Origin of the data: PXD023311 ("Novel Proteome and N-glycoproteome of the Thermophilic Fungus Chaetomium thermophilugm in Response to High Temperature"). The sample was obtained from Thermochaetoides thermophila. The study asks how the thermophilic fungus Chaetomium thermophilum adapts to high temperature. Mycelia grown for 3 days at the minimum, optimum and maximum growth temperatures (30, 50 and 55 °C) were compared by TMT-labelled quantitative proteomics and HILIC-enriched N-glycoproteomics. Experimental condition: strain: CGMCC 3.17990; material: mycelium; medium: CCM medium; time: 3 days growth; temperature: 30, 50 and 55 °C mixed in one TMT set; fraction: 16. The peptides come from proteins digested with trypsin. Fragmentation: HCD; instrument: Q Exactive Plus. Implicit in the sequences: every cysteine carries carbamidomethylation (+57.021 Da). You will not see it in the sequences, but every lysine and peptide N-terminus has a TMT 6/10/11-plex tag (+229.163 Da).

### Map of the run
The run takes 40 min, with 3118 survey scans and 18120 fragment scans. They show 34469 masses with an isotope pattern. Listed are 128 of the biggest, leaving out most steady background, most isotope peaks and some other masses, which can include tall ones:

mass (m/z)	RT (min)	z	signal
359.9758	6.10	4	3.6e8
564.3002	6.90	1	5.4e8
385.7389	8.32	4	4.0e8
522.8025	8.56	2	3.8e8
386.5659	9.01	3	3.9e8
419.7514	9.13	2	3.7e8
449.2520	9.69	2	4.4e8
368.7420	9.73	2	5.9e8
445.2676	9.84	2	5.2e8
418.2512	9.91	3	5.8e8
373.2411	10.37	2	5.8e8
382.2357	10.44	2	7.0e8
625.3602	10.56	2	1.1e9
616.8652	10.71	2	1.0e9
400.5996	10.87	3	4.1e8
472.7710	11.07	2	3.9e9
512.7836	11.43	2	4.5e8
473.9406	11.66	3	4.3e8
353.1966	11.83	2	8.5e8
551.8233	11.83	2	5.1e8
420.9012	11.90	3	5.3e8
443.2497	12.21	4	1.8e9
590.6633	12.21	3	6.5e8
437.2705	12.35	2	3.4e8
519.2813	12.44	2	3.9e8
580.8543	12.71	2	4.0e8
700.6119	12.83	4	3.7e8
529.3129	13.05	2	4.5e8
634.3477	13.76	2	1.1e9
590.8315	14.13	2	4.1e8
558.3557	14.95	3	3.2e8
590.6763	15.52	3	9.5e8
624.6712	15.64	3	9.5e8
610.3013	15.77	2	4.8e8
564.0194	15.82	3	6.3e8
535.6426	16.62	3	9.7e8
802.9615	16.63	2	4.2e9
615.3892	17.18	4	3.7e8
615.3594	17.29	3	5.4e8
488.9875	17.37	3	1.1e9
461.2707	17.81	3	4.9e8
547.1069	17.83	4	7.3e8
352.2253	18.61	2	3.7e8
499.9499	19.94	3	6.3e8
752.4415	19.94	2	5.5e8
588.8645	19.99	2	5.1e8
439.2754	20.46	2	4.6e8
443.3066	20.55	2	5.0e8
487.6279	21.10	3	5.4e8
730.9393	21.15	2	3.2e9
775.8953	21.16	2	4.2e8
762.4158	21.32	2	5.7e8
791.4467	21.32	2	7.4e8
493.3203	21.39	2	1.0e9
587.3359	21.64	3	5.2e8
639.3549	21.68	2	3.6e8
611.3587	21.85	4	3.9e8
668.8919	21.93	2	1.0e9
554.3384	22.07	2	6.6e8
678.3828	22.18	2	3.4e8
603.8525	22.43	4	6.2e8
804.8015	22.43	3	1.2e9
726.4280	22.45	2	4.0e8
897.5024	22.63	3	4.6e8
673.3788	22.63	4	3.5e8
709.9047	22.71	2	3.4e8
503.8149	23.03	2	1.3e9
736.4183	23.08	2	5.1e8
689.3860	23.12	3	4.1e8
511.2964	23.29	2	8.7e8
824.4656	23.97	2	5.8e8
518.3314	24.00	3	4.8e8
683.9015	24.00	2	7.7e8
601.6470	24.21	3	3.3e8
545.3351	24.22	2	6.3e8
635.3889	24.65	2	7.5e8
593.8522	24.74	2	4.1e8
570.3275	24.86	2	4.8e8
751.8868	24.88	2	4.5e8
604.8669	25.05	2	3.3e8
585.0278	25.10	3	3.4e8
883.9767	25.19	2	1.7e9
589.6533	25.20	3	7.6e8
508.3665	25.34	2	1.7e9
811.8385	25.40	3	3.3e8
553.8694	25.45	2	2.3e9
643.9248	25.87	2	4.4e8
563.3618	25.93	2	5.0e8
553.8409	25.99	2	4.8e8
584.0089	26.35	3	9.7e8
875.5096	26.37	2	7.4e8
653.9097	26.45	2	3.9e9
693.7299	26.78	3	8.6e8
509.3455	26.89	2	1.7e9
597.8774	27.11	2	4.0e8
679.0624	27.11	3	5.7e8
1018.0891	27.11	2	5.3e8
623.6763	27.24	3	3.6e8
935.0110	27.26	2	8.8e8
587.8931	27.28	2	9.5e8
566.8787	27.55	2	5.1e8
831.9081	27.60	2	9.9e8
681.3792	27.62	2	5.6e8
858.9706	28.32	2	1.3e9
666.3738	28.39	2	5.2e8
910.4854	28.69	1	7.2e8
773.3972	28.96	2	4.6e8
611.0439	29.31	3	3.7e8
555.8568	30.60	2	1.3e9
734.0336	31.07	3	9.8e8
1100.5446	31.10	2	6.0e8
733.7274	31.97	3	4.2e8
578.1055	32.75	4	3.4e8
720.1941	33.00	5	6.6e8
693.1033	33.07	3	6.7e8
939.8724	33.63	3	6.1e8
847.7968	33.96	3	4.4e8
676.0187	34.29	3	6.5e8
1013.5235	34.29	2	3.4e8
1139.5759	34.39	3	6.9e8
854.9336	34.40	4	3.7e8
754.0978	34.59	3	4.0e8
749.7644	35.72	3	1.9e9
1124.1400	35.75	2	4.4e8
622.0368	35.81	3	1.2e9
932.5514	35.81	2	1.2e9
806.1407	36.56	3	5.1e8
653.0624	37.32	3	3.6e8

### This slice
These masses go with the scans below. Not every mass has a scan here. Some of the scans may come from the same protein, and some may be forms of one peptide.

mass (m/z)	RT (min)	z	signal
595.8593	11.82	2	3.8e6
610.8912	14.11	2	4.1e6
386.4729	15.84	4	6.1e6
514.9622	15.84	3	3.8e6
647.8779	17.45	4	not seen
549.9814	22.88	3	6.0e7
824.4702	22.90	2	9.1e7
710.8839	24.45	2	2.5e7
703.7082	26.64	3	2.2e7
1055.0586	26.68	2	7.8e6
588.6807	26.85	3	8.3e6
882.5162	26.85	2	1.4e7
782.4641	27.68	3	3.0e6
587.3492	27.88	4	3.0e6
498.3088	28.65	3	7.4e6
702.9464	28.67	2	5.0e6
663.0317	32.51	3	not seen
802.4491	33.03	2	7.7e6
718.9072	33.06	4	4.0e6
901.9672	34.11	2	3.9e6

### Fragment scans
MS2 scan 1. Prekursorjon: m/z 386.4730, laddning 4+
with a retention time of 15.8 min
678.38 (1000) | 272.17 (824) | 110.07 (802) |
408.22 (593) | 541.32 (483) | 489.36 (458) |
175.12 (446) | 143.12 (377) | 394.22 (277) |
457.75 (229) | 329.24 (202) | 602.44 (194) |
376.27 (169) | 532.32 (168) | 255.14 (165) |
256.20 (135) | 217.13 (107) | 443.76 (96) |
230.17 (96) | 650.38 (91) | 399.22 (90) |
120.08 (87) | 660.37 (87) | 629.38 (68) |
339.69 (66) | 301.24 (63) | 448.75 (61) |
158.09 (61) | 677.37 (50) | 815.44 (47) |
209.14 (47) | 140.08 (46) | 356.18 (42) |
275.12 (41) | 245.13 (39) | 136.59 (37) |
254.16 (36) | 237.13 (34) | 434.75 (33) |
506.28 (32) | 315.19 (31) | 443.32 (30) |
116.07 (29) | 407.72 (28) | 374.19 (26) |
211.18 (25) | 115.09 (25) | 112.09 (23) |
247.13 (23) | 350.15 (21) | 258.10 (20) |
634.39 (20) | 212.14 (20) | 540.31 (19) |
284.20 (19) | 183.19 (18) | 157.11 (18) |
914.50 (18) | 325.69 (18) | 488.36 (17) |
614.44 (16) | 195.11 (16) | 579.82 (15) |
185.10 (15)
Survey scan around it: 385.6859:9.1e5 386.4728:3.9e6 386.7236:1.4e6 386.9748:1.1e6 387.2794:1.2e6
Ranking:
1. VPDHHVPFIPR: very strong, 99%
Protein: FAR1 domain-containing protein (CTHT_0038960, G0S3U9, Chaetomium thermophilum)
Assignments:
immonium H: 110.07
immonium R-NH3: 112.09
immonium F: 120.08
y2^2+: 136.59
y1-H2O: 157.11
y1-NH3: 158.09
y1: 175.12
internal HV-CO: 209.14
internal PF-CO: 217.13
intact tag: 230.17
internal HV: 237.13
internal PF: 245.13
internal HH-CO: 247.13
y2-H2O: 254.16
y2-NH3: 255.14
y2: 272.17
internal HH: 275.12
a1: 301.24
y5^2+: 315.19
b1: 329.24
b4^2+: 339.69
internal PDH: 350.15
internal HHV: 374.19
b5-H2O^2+: 399.22
b5^2+: 408.22
b6-H2O^2+: 448.75
b6^2+: 457.75
b7^2+: 506.28
y4: 532.32
b3: 541.32
b8^2+: 579.82
y5: 629.38
a4: 650.38
b4-H2O: 660.37
b4: 678.38
b5: 815.44
b6: 914.50

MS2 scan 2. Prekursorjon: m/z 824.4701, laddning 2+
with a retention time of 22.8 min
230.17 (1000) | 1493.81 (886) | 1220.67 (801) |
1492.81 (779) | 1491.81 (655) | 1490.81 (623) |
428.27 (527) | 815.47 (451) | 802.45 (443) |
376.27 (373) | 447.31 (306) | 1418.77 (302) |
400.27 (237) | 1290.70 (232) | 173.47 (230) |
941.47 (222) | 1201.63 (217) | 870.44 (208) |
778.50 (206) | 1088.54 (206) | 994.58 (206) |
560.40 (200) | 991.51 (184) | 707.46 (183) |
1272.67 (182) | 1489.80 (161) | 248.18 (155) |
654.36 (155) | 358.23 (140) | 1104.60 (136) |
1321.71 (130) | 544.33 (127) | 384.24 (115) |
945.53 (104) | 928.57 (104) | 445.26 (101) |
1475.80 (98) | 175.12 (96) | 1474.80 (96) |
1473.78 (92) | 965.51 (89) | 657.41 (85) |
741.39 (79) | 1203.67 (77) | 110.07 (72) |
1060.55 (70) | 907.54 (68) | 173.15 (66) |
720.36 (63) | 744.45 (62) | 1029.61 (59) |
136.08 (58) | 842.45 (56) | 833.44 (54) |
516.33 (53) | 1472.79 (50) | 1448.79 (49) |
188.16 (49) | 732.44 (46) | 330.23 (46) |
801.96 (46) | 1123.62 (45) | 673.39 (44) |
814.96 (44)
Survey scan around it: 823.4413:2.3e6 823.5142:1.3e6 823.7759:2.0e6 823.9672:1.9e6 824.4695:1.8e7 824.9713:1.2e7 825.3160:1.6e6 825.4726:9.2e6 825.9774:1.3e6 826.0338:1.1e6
Ranking:
1. PTPESEAFLAK: very strong, 99%
Protein: Uncharacterized protein (CTHT_0060200, G0SEZ1, Chaetomium thermophilum)
Assignments:
intact tag: 230.17
y1: 376.27
a2: 400.27
b2: 428.27
y2: 447.31
y3: 560.40
b4: 654.36
y4: 707.46
b5: 741.39
y5: 778.50
precursor-H2O^2+: 815.47
a6: 842.45
b6: 870.44
y6: 907.54
b7: 941.47
y7: 994.58
a8: 1060.55
b8: 1088.54
y8: 1123.62
b9: 1201.63
y9: 1220.67
b10: 1272.67
y10: 1321.71

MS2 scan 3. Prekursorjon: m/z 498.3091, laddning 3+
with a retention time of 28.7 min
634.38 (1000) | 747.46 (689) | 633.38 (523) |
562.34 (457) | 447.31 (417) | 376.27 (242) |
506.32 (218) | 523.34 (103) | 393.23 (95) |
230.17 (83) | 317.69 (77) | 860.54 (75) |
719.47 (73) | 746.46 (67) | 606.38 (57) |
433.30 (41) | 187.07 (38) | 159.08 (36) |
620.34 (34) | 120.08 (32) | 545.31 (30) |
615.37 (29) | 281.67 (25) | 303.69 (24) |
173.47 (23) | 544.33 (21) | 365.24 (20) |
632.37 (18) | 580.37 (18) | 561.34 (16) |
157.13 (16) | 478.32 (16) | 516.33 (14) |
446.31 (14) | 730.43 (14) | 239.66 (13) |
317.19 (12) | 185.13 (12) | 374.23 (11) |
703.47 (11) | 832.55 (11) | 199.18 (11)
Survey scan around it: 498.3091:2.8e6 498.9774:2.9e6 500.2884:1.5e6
Ranking:
1. YLQLLAN[+0.9840]AK: very strong, 99%
Protein: Uncharacterized protein (CTHT_0060200, G0SEZ1, Chaetomium thermophilum)
Assignments:
internal LA-CO: 157.13
internal AN[+0.9840]-CO: 159.08
internal LA: 185.13
internal AN[+0.9840]: 187.07
intact tag: 230.17
y3^2+: 281.67
y4^2+: 317.19
a1: 365.24
y1: 376.27
b1: 393.23
y2: 447.31
a2: 478.32
b2: 506.32
y3-H2O: 544.33
y3-NH3: 545.31
y3: 562.34
a3: 606.38
y4-H2O: 615.37
y4: 633.38
b3: 634.38
a4: 719.47
b4-NH3: 730.43
y5: 746.46
b4: 747.46
a5: 832.55
b5: 860.54

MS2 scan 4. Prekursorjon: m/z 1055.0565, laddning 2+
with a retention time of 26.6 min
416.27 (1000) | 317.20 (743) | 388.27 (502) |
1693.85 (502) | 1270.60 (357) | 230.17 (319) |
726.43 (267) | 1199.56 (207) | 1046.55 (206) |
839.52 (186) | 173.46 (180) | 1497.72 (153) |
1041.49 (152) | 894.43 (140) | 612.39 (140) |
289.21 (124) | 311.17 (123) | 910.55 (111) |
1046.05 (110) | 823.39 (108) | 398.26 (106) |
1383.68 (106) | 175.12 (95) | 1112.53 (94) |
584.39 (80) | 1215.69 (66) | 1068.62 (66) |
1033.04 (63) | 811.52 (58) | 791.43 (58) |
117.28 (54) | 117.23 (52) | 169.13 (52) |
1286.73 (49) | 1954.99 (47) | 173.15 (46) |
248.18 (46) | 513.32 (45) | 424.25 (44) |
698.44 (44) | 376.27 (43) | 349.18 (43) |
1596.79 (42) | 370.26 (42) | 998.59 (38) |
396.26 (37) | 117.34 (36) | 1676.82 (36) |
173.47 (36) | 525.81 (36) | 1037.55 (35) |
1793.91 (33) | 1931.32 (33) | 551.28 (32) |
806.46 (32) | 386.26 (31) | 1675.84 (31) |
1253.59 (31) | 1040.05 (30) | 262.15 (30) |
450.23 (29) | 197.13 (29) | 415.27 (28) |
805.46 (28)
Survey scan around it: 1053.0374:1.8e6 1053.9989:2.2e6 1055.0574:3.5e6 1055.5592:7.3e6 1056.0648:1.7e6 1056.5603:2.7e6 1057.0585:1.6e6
Ranking:
1. SVPVNIASAFAGTNTTSSR: very strong, 99%
Protein: Uncharacterized protein (CTHT_0053060, G0SDU8, Chaetomium thermophilum)
Assignments:
internal VP-CO: 169.13
y1: 175.12
internal VP: 197.13
intact tag: 230.17
y2: 262.15
a1: 289.21
internal PVN: 311.17
b1: 317.20
y3: 349.18
a2: 388.27
b2-H2O: 398.26
b2: 416.27
internal PVNI: 424.25
y4: 450.23
b3: 513.32
y5: 551.28
a4: 584.39
b4: 612.39
a5: 698.44
b5: 726.43
a6: 811.52
y8: 823.39
b6: 839.52
y9: 894.43
b7: 910.55
y10: 1041.49
precursor-H2O^2+: 1046.05
precursor-NH3^2+: 1046.55
b9: 1068.62
y11: 1112.53
y12: 1199.56
b10: 1215.69
y13: 1270.60
b11: 1286.73
y14: 1383.68
y15: 1497.72
y16: 1596.79
y17-H2O: 1675.84
y17-NH3: 1676.82
y17: 1693.85

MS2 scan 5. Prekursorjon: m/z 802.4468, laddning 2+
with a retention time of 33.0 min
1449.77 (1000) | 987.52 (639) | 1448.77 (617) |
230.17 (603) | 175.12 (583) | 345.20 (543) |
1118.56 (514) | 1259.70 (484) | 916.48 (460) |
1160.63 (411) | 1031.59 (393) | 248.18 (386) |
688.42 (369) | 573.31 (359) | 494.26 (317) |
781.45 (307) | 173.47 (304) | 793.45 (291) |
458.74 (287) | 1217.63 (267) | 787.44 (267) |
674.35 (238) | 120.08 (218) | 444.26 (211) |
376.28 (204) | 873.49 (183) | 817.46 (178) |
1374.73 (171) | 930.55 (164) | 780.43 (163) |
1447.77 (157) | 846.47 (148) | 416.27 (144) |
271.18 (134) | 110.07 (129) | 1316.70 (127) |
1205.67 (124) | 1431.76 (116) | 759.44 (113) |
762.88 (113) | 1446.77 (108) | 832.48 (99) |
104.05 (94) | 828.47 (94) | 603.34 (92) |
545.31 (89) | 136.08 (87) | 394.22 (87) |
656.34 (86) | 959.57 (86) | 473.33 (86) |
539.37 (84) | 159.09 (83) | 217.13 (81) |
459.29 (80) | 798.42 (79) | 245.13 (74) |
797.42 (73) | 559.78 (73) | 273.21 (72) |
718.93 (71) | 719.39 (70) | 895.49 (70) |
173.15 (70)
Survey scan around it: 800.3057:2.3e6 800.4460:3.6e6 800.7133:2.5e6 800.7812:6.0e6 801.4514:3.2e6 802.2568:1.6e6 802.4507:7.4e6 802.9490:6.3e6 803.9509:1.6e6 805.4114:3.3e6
Ranking:
1. DVETLEAMVVLR: very strong, 99%
Protein: Uncharacterized protein (CTHT_0053060, G0SDU8, Chaetomium thermophilum)
Assignments:
immonium M: 104.05
y1: 175.12
intact tag: 230.17
y2-NH3: 271.18
b1: 345.20
a2: 416.27
b2: 444.26
a3: 545.31
b3: 573.31
b4-H2O: 656.34
b4: 674.35
y6: 688.42
a5: 759.44
b5: 787.44
precursor-H2O^2+: 793.45
y7: 817.46
b6: 916.48
y8: 930.55
b7: 987.52
y9: 1031.59
b8: 1118.56
y10: 1160.63
b9: 1217.63
y11: 1259.70
b10: 1316.70

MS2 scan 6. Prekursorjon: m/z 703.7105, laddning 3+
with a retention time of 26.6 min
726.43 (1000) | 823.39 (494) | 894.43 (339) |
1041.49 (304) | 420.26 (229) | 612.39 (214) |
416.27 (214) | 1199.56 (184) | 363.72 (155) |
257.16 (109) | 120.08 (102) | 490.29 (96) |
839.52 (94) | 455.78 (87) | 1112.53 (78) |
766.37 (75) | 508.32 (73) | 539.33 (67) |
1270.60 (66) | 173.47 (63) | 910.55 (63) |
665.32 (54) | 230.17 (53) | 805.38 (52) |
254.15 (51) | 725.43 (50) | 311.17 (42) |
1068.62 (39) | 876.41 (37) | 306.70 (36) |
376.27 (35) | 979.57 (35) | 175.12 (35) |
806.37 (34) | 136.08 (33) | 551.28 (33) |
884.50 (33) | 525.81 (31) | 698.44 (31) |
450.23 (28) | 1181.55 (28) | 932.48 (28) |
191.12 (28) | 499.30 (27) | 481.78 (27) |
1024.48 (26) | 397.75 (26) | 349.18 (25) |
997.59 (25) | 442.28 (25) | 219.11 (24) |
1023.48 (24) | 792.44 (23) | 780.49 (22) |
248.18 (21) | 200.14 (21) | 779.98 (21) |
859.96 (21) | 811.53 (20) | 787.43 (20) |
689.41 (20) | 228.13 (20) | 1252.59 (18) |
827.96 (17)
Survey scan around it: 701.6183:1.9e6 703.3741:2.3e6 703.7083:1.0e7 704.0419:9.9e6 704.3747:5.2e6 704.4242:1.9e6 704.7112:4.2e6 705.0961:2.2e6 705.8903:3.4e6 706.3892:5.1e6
The same neutral mass as scan 4, at another charge and at about the same time. Recurring here: that scan's y4, y5, y8, y9, y10, y11, y12 and y13.
Ranking:
1. SVPVNIASAFAGTNTTSSR: very strong, 99%
Protein: Uncharacterized protein (CTHT_0053060, G0SDU8, Chaetomium thermophilum)
Assignments:
immonium F: 120.08
y1: 175.12
internal AF-CO: 191.12
internal NI-CO: 200.14
internal AF: 219.11
internal NI: 228.13
intact tag: 230.17
internal PVN: 311.17
y3: 349.18
b2: 416.27
y4: 450.23
y5: 551.28
b4: 612.39
y6: 665.32
a5: 698.44
b5: 726.43
y7: 766.37
y8-H2O: 805.38
y8-NH3: 806.37
a6: 811.53
y8: 823.39
b6: 839.52
y9-H2O: 876.41
y9: 894.43
b7: 910.55
b8-H2O: 979.57
b8: 997.59
y10-H2O: 1023.48
y10-H2O isotope: 1024.48
y10: 1041.49
b9: 1068.62
y11: 1112.53
y12-H2O: 1181.55
y12: 1199.56
y13-H2O: 1252.59
y13: 1270.60

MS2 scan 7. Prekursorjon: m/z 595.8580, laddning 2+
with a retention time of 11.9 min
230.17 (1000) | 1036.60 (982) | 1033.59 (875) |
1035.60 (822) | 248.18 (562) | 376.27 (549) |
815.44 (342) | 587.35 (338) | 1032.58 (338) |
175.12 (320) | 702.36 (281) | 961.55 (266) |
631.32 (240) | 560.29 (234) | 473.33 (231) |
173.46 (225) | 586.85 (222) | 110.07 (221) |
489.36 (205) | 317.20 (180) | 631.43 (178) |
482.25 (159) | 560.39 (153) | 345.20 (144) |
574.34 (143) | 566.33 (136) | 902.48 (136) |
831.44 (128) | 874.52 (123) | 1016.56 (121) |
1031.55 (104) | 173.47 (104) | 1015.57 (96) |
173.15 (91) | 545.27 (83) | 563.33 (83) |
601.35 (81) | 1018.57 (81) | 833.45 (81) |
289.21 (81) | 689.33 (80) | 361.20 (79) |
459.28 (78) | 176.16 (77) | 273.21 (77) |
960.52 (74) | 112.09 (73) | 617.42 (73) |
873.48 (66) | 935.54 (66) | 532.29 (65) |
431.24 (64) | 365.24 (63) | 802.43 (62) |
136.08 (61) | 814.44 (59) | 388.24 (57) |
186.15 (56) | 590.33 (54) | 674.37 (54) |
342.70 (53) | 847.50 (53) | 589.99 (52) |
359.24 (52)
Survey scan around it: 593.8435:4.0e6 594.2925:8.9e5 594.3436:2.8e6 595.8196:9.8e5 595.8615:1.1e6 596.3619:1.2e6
Ranking:
1. SNEAALK: very strong, 99%
Protein: DUF788 domain-containing protein (CTHT_0022670, G0S4F9, Chaetomium thermophilum)
Assignments:
intact tag: 230.17
a1: 289.21
b1: 317.20
y1: 376.27
b2: 431.24
y2: 489.36
a3: 532.29
b3: 560.29
y3: 560.39
precursor-H2O^2+: 586.85
precursor-NH3^2+: 587.35
b4: 631.32
y4: 631.43
a5: 674.37
b5: 702.36
b6: 815.44
y6: 874.52

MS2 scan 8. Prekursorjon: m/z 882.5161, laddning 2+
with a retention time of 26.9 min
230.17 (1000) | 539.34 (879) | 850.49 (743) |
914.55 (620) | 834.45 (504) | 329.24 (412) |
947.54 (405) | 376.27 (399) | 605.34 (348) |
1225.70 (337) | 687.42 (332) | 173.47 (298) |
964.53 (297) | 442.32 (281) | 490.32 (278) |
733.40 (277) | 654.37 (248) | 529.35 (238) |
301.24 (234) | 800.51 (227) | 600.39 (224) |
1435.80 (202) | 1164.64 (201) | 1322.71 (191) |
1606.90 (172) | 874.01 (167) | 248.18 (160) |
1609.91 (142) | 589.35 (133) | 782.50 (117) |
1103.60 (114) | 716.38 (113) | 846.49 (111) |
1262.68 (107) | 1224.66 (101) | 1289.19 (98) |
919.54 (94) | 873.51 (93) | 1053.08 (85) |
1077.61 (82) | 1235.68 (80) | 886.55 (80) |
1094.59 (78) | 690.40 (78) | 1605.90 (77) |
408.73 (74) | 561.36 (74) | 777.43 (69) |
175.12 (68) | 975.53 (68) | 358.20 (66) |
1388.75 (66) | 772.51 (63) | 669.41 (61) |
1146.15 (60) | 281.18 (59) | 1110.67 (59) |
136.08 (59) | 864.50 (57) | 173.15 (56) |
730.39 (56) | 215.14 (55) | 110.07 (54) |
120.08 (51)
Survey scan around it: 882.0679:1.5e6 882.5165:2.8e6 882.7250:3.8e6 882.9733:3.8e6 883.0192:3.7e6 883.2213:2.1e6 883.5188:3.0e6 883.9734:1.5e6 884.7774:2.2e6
Ranking:
1. VLSASLNPVDYK: very strong, 99%
Protein: Enoyl reductase (ER) domain-containing protein (CTHT_0031730, G0S4U7, Chaetomium thermophilum)
Assignments:
immonium Y: 136.08
intact tag: 230.17
a1: 301.24
b1: 329.24
y1: 376.27
b2: 442.32
b3: 529.35
y2: 539.34
b4: 600.39
y3: 654.37
b5-H2O: 669.41
b5: 687.42
a6: 772.51
b6-H2O: 782.50
b6: 800.51
y5: 850.49
precursor-H2O^2+: 873.51
precursor-NH3^2+: 874.01
a7: 886.55
b7: 914.55
y6: 964.53
y7: 1077.61
b9: 1110.67
y8: 1164.64
b10: 1225.70
y9: 1235.68
y10: 1322.71
y11: 1435.80

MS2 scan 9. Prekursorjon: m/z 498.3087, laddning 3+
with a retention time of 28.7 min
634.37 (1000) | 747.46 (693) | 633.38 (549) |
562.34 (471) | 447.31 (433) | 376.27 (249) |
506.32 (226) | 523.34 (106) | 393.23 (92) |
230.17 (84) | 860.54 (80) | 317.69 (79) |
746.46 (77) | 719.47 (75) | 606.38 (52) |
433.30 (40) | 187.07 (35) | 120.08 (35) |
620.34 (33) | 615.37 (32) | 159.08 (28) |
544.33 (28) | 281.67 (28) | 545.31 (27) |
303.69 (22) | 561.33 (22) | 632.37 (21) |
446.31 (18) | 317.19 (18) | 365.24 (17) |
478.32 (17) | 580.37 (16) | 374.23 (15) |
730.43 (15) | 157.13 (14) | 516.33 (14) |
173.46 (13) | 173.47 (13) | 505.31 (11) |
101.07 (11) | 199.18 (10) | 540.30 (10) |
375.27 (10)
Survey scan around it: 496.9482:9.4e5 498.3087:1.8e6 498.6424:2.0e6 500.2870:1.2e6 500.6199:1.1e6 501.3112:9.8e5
Same precursor as scan 3 and at about the same time. Recurring here: that scan's b5, y1, y2, y3, y3^2+, y4, y4^2+ and y5.
Ranking:
1. YLQLLAN[+0.9840]AK: very strong, 99%
Protein: Uncharacterized protein (CTHT_0060200, G0SEZ1, Chaetomium thermophilum)
Assignments:
immonium Q: 101.07
internal AN[+0.9840]-CO: 159.08
internal AN[+0.9840]: 187.07
intact tag: 230.17
y3^2+: 281.67
y4^2+: 317.19
a1: 365.24
y1: 376.27
b1: 393.23
y2: 447.31
a2: 478.32
b2: 506.32
y3-H2O: 544.33
y3-NH3: 545.31
y3: 562.34
a3: 606.38
y4-H2O: 615.37
y4: 633.38
b3: 634.37
a4: 719.47
b4-NH3: 730.43
y5: 746.46
b4: 747.46
b5: 860.54

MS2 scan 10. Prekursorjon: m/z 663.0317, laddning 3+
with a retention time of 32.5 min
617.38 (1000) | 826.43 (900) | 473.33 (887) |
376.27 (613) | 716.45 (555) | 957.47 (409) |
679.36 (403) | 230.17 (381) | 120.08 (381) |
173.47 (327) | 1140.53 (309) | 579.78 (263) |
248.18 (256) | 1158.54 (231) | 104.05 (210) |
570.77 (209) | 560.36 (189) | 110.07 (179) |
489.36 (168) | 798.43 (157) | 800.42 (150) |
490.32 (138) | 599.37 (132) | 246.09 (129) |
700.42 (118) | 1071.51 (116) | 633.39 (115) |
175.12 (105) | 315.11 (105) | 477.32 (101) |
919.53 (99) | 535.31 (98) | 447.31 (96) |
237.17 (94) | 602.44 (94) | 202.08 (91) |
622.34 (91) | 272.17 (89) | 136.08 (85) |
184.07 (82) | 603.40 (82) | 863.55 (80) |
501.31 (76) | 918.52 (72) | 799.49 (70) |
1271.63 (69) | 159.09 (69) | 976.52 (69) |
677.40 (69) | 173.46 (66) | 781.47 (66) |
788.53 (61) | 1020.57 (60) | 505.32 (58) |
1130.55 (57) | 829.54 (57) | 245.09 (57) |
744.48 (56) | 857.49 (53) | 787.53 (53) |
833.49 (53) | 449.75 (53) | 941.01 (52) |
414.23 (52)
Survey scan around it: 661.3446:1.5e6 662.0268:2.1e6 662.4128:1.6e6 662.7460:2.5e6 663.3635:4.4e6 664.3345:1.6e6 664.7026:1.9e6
Ranking:
1. TGFSGFMNSLVGSPK: strong, 90%
Protein: non-specific serine/threonine protein kinase (CTHT_0044110, G0S907, Chaetomium thermophilum)
Assignments:
immonium M: 104.05
immonium F: 120.08
internal NS-H2O: 184.07
internal NS: 202.08
intact tag: 230.17
y2^2+: 237.17
internal MN: 246.09
y3-NH3^2+: 272.17
y1: 376.27
y2: 473.33
b3: 535.31
y3: 560.36
y4-H2O: 599.37
y4: 617.38
b4: 622.34
b5: 679.36
y5: 716.45
a6: 798.43
y13^2+: 800.42
b6: 826.43
y6: 829.54
b7: 957.47
b8: 1071.51
a9: 1130.55
b9-H2O: 1140.53
b9: 1158.54
b10: 1271.63

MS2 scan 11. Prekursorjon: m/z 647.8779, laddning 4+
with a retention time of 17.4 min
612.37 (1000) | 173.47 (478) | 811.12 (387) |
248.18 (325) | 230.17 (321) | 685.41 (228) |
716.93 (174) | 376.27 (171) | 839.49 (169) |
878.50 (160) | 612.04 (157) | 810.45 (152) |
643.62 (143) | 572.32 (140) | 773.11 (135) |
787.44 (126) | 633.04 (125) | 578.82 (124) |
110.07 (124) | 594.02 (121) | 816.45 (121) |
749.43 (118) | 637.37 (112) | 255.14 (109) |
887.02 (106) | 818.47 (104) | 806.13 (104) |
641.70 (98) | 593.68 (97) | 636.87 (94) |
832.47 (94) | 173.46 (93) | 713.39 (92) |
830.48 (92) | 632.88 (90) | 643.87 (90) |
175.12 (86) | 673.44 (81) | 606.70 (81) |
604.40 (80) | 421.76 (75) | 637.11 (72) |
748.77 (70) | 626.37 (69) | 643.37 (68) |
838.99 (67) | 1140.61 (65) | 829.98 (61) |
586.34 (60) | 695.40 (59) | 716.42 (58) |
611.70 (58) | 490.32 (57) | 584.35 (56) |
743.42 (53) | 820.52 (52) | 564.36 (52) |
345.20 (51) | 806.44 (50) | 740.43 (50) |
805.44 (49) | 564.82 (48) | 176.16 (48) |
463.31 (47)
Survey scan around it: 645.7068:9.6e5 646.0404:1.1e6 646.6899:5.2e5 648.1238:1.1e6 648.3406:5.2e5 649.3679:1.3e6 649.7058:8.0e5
Ranking:
1. DLNLMPSRPAPKPPTATAPR: strong, 90%
Protein: non-specific serine/threonine protein kinase (CTHT_0044110, G0S907, Chaetomium thermophilum)
Assignments:
y1: 175.12
intact tag: 230.17
y2-NH3: 255.14
b1: 345.20
b3: 572.32
b8^2+: 578.82
b12^3+: 593.68
b12^3+ isotope: 594.02
y10^2+: 632.88
precursor-H2O^4+: 643.37
precursor-NH3^4+: 643.62
precursor-NH3^4+ isotope: 643.87
b4: 685.41
y7: 713.39
y12^2+: 716.93
y19^3+: 748.77
b17^3+: 749.43
b18^3+: 773.11
y8: 810.45
b5: 816.45
y14-NH3^2+: 829.98
y14-NH3^2+ isotope: 830.48
y15-NH3^2+: 878.50
y15^2+: 887.02

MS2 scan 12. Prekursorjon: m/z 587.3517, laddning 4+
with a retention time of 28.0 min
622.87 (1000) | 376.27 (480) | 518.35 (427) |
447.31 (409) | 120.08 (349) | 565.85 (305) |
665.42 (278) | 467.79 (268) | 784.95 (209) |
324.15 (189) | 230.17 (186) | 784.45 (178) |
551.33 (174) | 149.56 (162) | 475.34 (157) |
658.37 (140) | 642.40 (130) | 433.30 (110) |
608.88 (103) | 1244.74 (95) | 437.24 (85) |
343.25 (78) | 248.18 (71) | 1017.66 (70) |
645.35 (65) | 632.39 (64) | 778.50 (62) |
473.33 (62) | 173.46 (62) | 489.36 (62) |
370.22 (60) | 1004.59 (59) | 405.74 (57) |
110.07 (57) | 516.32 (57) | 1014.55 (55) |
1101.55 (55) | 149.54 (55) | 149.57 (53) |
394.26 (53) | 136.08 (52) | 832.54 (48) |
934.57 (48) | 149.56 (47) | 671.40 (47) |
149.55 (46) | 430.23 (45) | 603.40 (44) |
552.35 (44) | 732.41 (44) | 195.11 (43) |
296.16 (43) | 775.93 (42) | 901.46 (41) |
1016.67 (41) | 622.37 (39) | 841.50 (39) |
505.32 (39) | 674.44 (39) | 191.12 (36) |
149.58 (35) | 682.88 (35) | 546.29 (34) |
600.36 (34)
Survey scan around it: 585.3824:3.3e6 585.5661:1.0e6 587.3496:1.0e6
Ranking:
1. AKEFPVNPPELFAAK via the M+1 peak: very strong, 99%
Protein: Uricase (CTHT_0071370, G0SFM4, Chaetomium thermophilum)
Assignments:
immonium F: 120.08
internal PP: 195.11
intact tag: 230.17
internal PPE: 324.15
y1: 376.27
b3^2+: 394.26
internal PPEL: 437.24
y2: 447.31
b4^2+: 467.79
b5^2+: 516.32
y3: 518.35
y8^2+: 551.33
b6^2+: 565.85
b7^2+: 622.87
y4: 665.42
b8^2+: 671.40
b10-NH3^2+: 775.93
y5: 778.50
b10^2+: 784.45
b10^2+ isotope: 784.95
b4: 934.57
y7: 1004.59
b7: 1244.74

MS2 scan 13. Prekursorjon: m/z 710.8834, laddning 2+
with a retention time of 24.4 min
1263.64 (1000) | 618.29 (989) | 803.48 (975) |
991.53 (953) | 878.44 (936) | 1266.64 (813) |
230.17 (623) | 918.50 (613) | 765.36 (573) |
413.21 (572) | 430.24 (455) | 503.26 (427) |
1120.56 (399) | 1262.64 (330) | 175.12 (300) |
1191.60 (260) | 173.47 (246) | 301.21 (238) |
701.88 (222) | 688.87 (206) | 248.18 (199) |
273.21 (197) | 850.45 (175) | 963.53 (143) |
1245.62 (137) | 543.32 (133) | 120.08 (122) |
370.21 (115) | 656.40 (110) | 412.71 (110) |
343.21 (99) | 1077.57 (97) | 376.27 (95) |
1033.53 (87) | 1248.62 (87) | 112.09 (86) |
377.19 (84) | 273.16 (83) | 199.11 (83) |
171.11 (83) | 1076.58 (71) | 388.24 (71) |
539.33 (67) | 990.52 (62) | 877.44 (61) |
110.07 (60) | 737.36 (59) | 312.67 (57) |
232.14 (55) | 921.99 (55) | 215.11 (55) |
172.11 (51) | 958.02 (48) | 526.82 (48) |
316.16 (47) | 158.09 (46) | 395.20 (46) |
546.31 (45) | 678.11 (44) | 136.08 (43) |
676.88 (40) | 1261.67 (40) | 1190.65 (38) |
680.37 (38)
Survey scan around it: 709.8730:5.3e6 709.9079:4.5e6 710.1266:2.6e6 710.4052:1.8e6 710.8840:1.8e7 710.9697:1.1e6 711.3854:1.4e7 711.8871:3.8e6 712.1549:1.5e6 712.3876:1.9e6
Ranking:
1. ASDDFLLPTGR: very strong, 99%
Protein: Enoyl reductase (ER) domain-containing protein (CTHT_0031730, G0S4U7, Chaetomium thermophilum)
Assignments:
immonium R-NH3: 112.09
immonium F: 120.08
y1-NH3: 158.09
internal PT-CO: 171.11
y1: 175.12
internal PT: 199.11
y2-NH3: 215.11
intact tag: 230.17
y2: 232.14
a1: 273.21
b1: 301.21
y3-NH3: 316.16
b2: 388.24
y4-NH3: 413.21
y4: 430.24
b3: 503.26
y5: 543.32
b4: 618.29
y6: 656.40
precursor-H2O^2+: 701.88
a5: 737.36
b5: 765.36
y7: 803.48
a6: 850.45
b6: 878.44
y8: 918.50
a7: 963.53
b7: 991.53
y9: 1033.53
y10: 1120.56

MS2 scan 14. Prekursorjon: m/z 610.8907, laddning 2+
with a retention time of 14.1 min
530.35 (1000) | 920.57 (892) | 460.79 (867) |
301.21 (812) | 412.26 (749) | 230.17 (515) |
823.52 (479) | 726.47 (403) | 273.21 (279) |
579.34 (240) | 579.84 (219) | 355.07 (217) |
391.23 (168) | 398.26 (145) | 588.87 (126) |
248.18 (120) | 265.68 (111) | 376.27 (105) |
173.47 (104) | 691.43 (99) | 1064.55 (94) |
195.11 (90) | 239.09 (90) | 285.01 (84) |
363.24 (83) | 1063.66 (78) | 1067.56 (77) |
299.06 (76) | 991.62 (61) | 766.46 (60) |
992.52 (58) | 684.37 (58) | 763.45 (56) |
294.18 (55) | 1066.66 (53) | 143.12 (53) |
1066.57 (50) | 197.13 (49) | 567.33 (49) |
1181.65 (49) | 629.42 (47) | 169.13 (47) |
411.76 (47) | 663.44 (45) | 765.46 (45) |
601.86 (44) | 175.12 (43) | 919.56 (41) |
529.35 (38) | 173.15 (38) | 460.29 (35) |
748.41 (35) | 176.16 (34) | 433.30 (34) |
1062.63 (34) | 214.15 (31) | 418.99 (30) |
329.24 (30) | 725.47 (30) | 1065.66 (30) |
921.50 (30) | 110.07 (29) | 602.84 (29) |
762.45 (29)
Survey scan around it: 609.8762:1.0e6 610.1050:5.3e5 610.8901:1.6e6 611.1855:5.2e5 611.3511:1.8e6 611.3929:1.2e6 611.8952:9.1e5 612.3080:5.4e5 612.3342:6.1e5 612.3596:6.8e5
Ranking:
1. APPPVPGK: very strong, 99%
Protein: non-specific serine/threonine protein kinase (CTHT_0044110, G0S907, Chaetomium thermophilum)
Assignments:
internal PV-CO: 169.13
internal PP: 195.11
internal PV: 197.13
intact tag: 230.17
a1: 273.21
internal PPV: 294.18
b1: 301.21
y1: 376.27
internal PPPV: 391.23
b2: 398.26
y6^2+: 412.26
y2: 433.30
y7^2+: 460.79
y3: 530.35
y4: 629.42
a5: 663.44
b5: 691.43
y5: 726.47
y6: 823.52
y7: 920.57

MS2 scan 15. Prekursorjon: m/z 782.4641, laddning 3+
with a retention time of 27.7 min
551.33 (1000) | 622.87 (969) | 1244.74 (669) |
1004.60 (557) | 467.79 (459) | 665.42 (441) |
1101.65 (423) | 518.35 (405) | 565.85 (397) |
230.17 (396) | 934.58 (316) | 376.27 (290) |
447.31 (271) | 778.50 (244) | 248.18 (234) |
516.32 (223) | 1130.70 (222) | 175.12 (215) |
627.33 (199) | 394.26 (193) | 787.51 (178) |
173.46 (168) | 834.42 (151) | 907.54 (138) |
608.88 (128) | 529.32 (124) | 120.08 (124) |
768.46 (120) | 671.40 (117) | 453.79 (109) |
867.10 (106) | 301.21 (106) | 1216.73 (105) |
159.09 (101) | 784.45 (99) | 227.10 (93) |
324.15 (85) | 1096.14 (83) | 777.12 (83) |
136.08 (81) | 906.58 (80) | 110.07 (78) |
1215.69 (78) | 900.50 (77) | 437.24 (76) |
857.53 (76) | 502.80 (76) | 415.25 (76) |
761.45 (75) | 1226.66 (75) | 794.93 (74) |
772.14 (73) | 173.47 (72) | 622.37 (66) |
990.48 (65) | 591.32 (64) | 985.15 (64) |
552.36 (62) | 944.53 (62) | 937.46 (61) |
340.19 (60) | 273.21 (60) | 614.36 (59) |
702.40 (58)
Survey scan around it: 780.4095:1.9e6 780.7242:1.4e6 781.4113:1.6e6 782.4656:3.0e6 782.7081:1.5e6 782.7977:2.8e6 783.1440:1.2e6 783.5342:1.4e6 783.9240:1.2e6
Ranking:
1. AKEFPVNPPELFAAK: very strong, 99%
Protein: Uricase (CTHT_0071370, G0SFM4, Chaetomium thermophilum)
Assignments:
immonium F: 120.08
internal PE: 227.10
intact tag: 230.17
a1: 273.21
b1: 301.21
internal PPE: 324.15
internal PEL: 340.19
y1: 376.27
b3^2+: 394.26
internal PPEL: 437.24
y2: 447.31
b4^2+: 467.79
y7^2+: 502.80
b5^2+: 516.32
y3: 518.35
y8^2+: 551.33
b6^2+: 565.85
b7-NH3^2+: 614.36
b7^2+: 622.87
y4: 665.42
b8^2+: 671.40
y5: 778.50
b10^2+: 784.45
b3: 787.51
a4: 906.58
y6: 907.54
b4: 934.58
y7: 1004.60
y8: 1101.65
b6: 1130.70
y9: 1215.69
b7: 1244.74

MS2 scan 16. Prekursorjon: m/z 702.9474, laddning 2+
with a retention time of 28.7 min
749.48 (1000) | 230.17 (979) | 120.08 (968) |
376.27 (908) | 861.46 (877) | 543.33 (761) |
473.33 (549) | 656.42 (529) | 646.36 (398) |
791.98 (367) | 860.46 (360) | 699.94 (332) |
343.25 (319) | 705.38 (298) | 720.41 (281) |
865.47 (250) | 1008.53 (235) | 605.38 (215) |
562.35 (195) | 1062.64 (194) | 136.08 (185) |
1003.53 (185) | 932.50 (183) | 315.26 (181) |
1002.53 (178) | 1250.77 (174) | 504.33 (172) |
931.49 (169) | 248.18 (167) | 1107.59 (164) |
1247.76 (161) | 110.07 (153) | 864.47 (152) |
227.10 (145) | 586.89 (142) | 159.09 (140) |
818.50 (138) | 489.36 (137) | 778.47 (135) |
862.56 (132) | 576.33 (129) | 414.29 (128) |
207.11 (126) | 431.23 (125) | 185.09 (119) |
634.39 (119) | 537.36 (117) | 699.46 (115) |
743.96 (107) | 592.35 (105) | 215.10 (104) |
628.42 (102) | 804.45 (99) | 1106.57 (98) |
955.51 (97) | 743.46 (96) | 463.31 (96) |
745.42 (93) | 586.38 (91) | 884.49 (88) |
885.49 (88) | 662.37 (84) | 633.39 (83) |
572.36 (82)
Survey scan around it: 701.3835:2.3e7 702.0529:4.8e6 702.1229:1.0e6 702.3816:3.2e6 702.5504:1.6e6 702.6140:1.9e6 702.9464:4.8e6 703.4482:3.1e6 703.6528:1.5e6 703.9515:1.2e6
Ranking:
1. IAEIPYLK: very strong, 99%
Protein: Eukaryotic translation initiation factor 3 subunit C (NIP1, G0SFL2, Chaetomium thermophilum)
Assignments:
immonium Y: 136.08
intact tag: 230.17
a1: 315.26
b1: 343.25
y1: 376.27
b2: 414.29
y2: 489.36
b3: 543.33
a4: 628.42
b4: 656.42
y4: 749.48
y5: 862.56
y7: 1062.64

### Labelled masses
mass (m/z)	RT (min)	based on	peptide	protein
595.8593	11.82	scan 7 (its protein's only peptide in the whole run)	SNEAALK	DUF788 domain-containing protein (G0S4F9) (rests on one peptide)
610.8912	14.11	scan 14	APPPVPGK	non-specific serine/threonine protein kinase (G0S907)
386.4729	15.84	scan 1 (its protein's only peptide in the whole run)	VPDHHVPFIPR	FAR1 domain-containing protein (G0S3U9) (rests on one peptide)
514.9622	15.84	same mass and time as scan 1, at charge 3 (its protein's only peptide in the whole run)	VPDHHVPFIPR	FAR1 domain-containing protein (G0S3U9) (rests on one peptide)
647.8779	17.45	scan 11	DLNLMPSRPAPKPPTATAPR	non-specific serine/threonine protein kinase (G0S907)
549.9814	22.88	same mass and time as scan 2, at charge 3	PTPESEAFLAK	Uncharacterized protein (G0SEZ1)
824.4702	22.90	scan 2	PTPESEAFLAK	Uncharacterized protein (G0SEZ1)
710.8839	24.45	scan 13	ASDDFLLPTGR	Enoyl reductase (ER) domain-containing protein (G0S4U7)
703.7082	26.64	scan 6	SVPVNIASAFAGTNTTSSR	Uncharacterized protein (G0SDU8)
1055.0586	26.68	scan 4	SVPVNIASAFAGTNTTSSR	Uncharacterized protein (G0SDU8)
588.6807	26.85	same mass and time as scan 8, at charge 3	VLSASLNPVDYK	Enoyl reductase (ER) domain-containing protein (G0S4U7)
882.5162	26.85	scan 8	VLSASLNPVDYK	Enoyl reductase (ER) domain-containing protein (G0S4U7)
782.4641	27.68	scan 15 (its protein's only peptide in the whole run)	AKEFPVNPPELFAAK	Uricase (G0SFM4) (rests on one peptide)
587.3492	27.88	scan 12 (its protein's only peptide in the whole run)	AKEFPVNPPELFAAK via the M+1 peak	Uricase (G0SFM4) (rests on one peptide)
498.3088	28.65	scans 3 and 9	YLQLLAN[+0.9840]AK	Uncharacterized protein (G0SEZ1)
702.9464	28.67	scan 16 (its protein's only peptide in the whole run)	IAEIPYLK	NIP1 (rests on one peptide)
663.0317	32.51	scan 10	TGFSGFMNSLVGSPK	non-specific serine/threonine protein kinase (G0S907)
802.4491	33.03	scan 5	DVETLEAMVVLR	Uncharacterized protein (G0SDU8)
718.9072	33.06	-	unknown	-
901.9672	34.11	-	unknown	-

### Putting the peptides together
- Scans 2, 3 and 9: 2 peptides of Uncharacterized protein (CTHT_0060200, G0SEZ1, Chaetomium thermophilum). These scans cover residues 2-12 and 78-86 of its 105 residues.
- Scans 4, 5 and 6: 2 peptides of Uncharacterized protein (CTHT_0053060, G0SDU8, Chaetomium thermophilum). These scans cover residues 217-228 and 370-388 of its 434 residues.
- Scans 8 and 13: 2 peptides of Enoyl reductase (ER) domain-containing protein (CTHT_0031730, G0S4U7, Chaetomium thermophilum). These scans cover residues 43-54 and 234-244 of its 357 residues.
- Scans 10, 11 and 14: 3 peptides of non-specific serine/threonine protein kinase (CTHT_0044110, G0S907, Chaetomium thermophilum). These scans cover residues 396-410, 526-533 and 541-560 of its 1037 residues.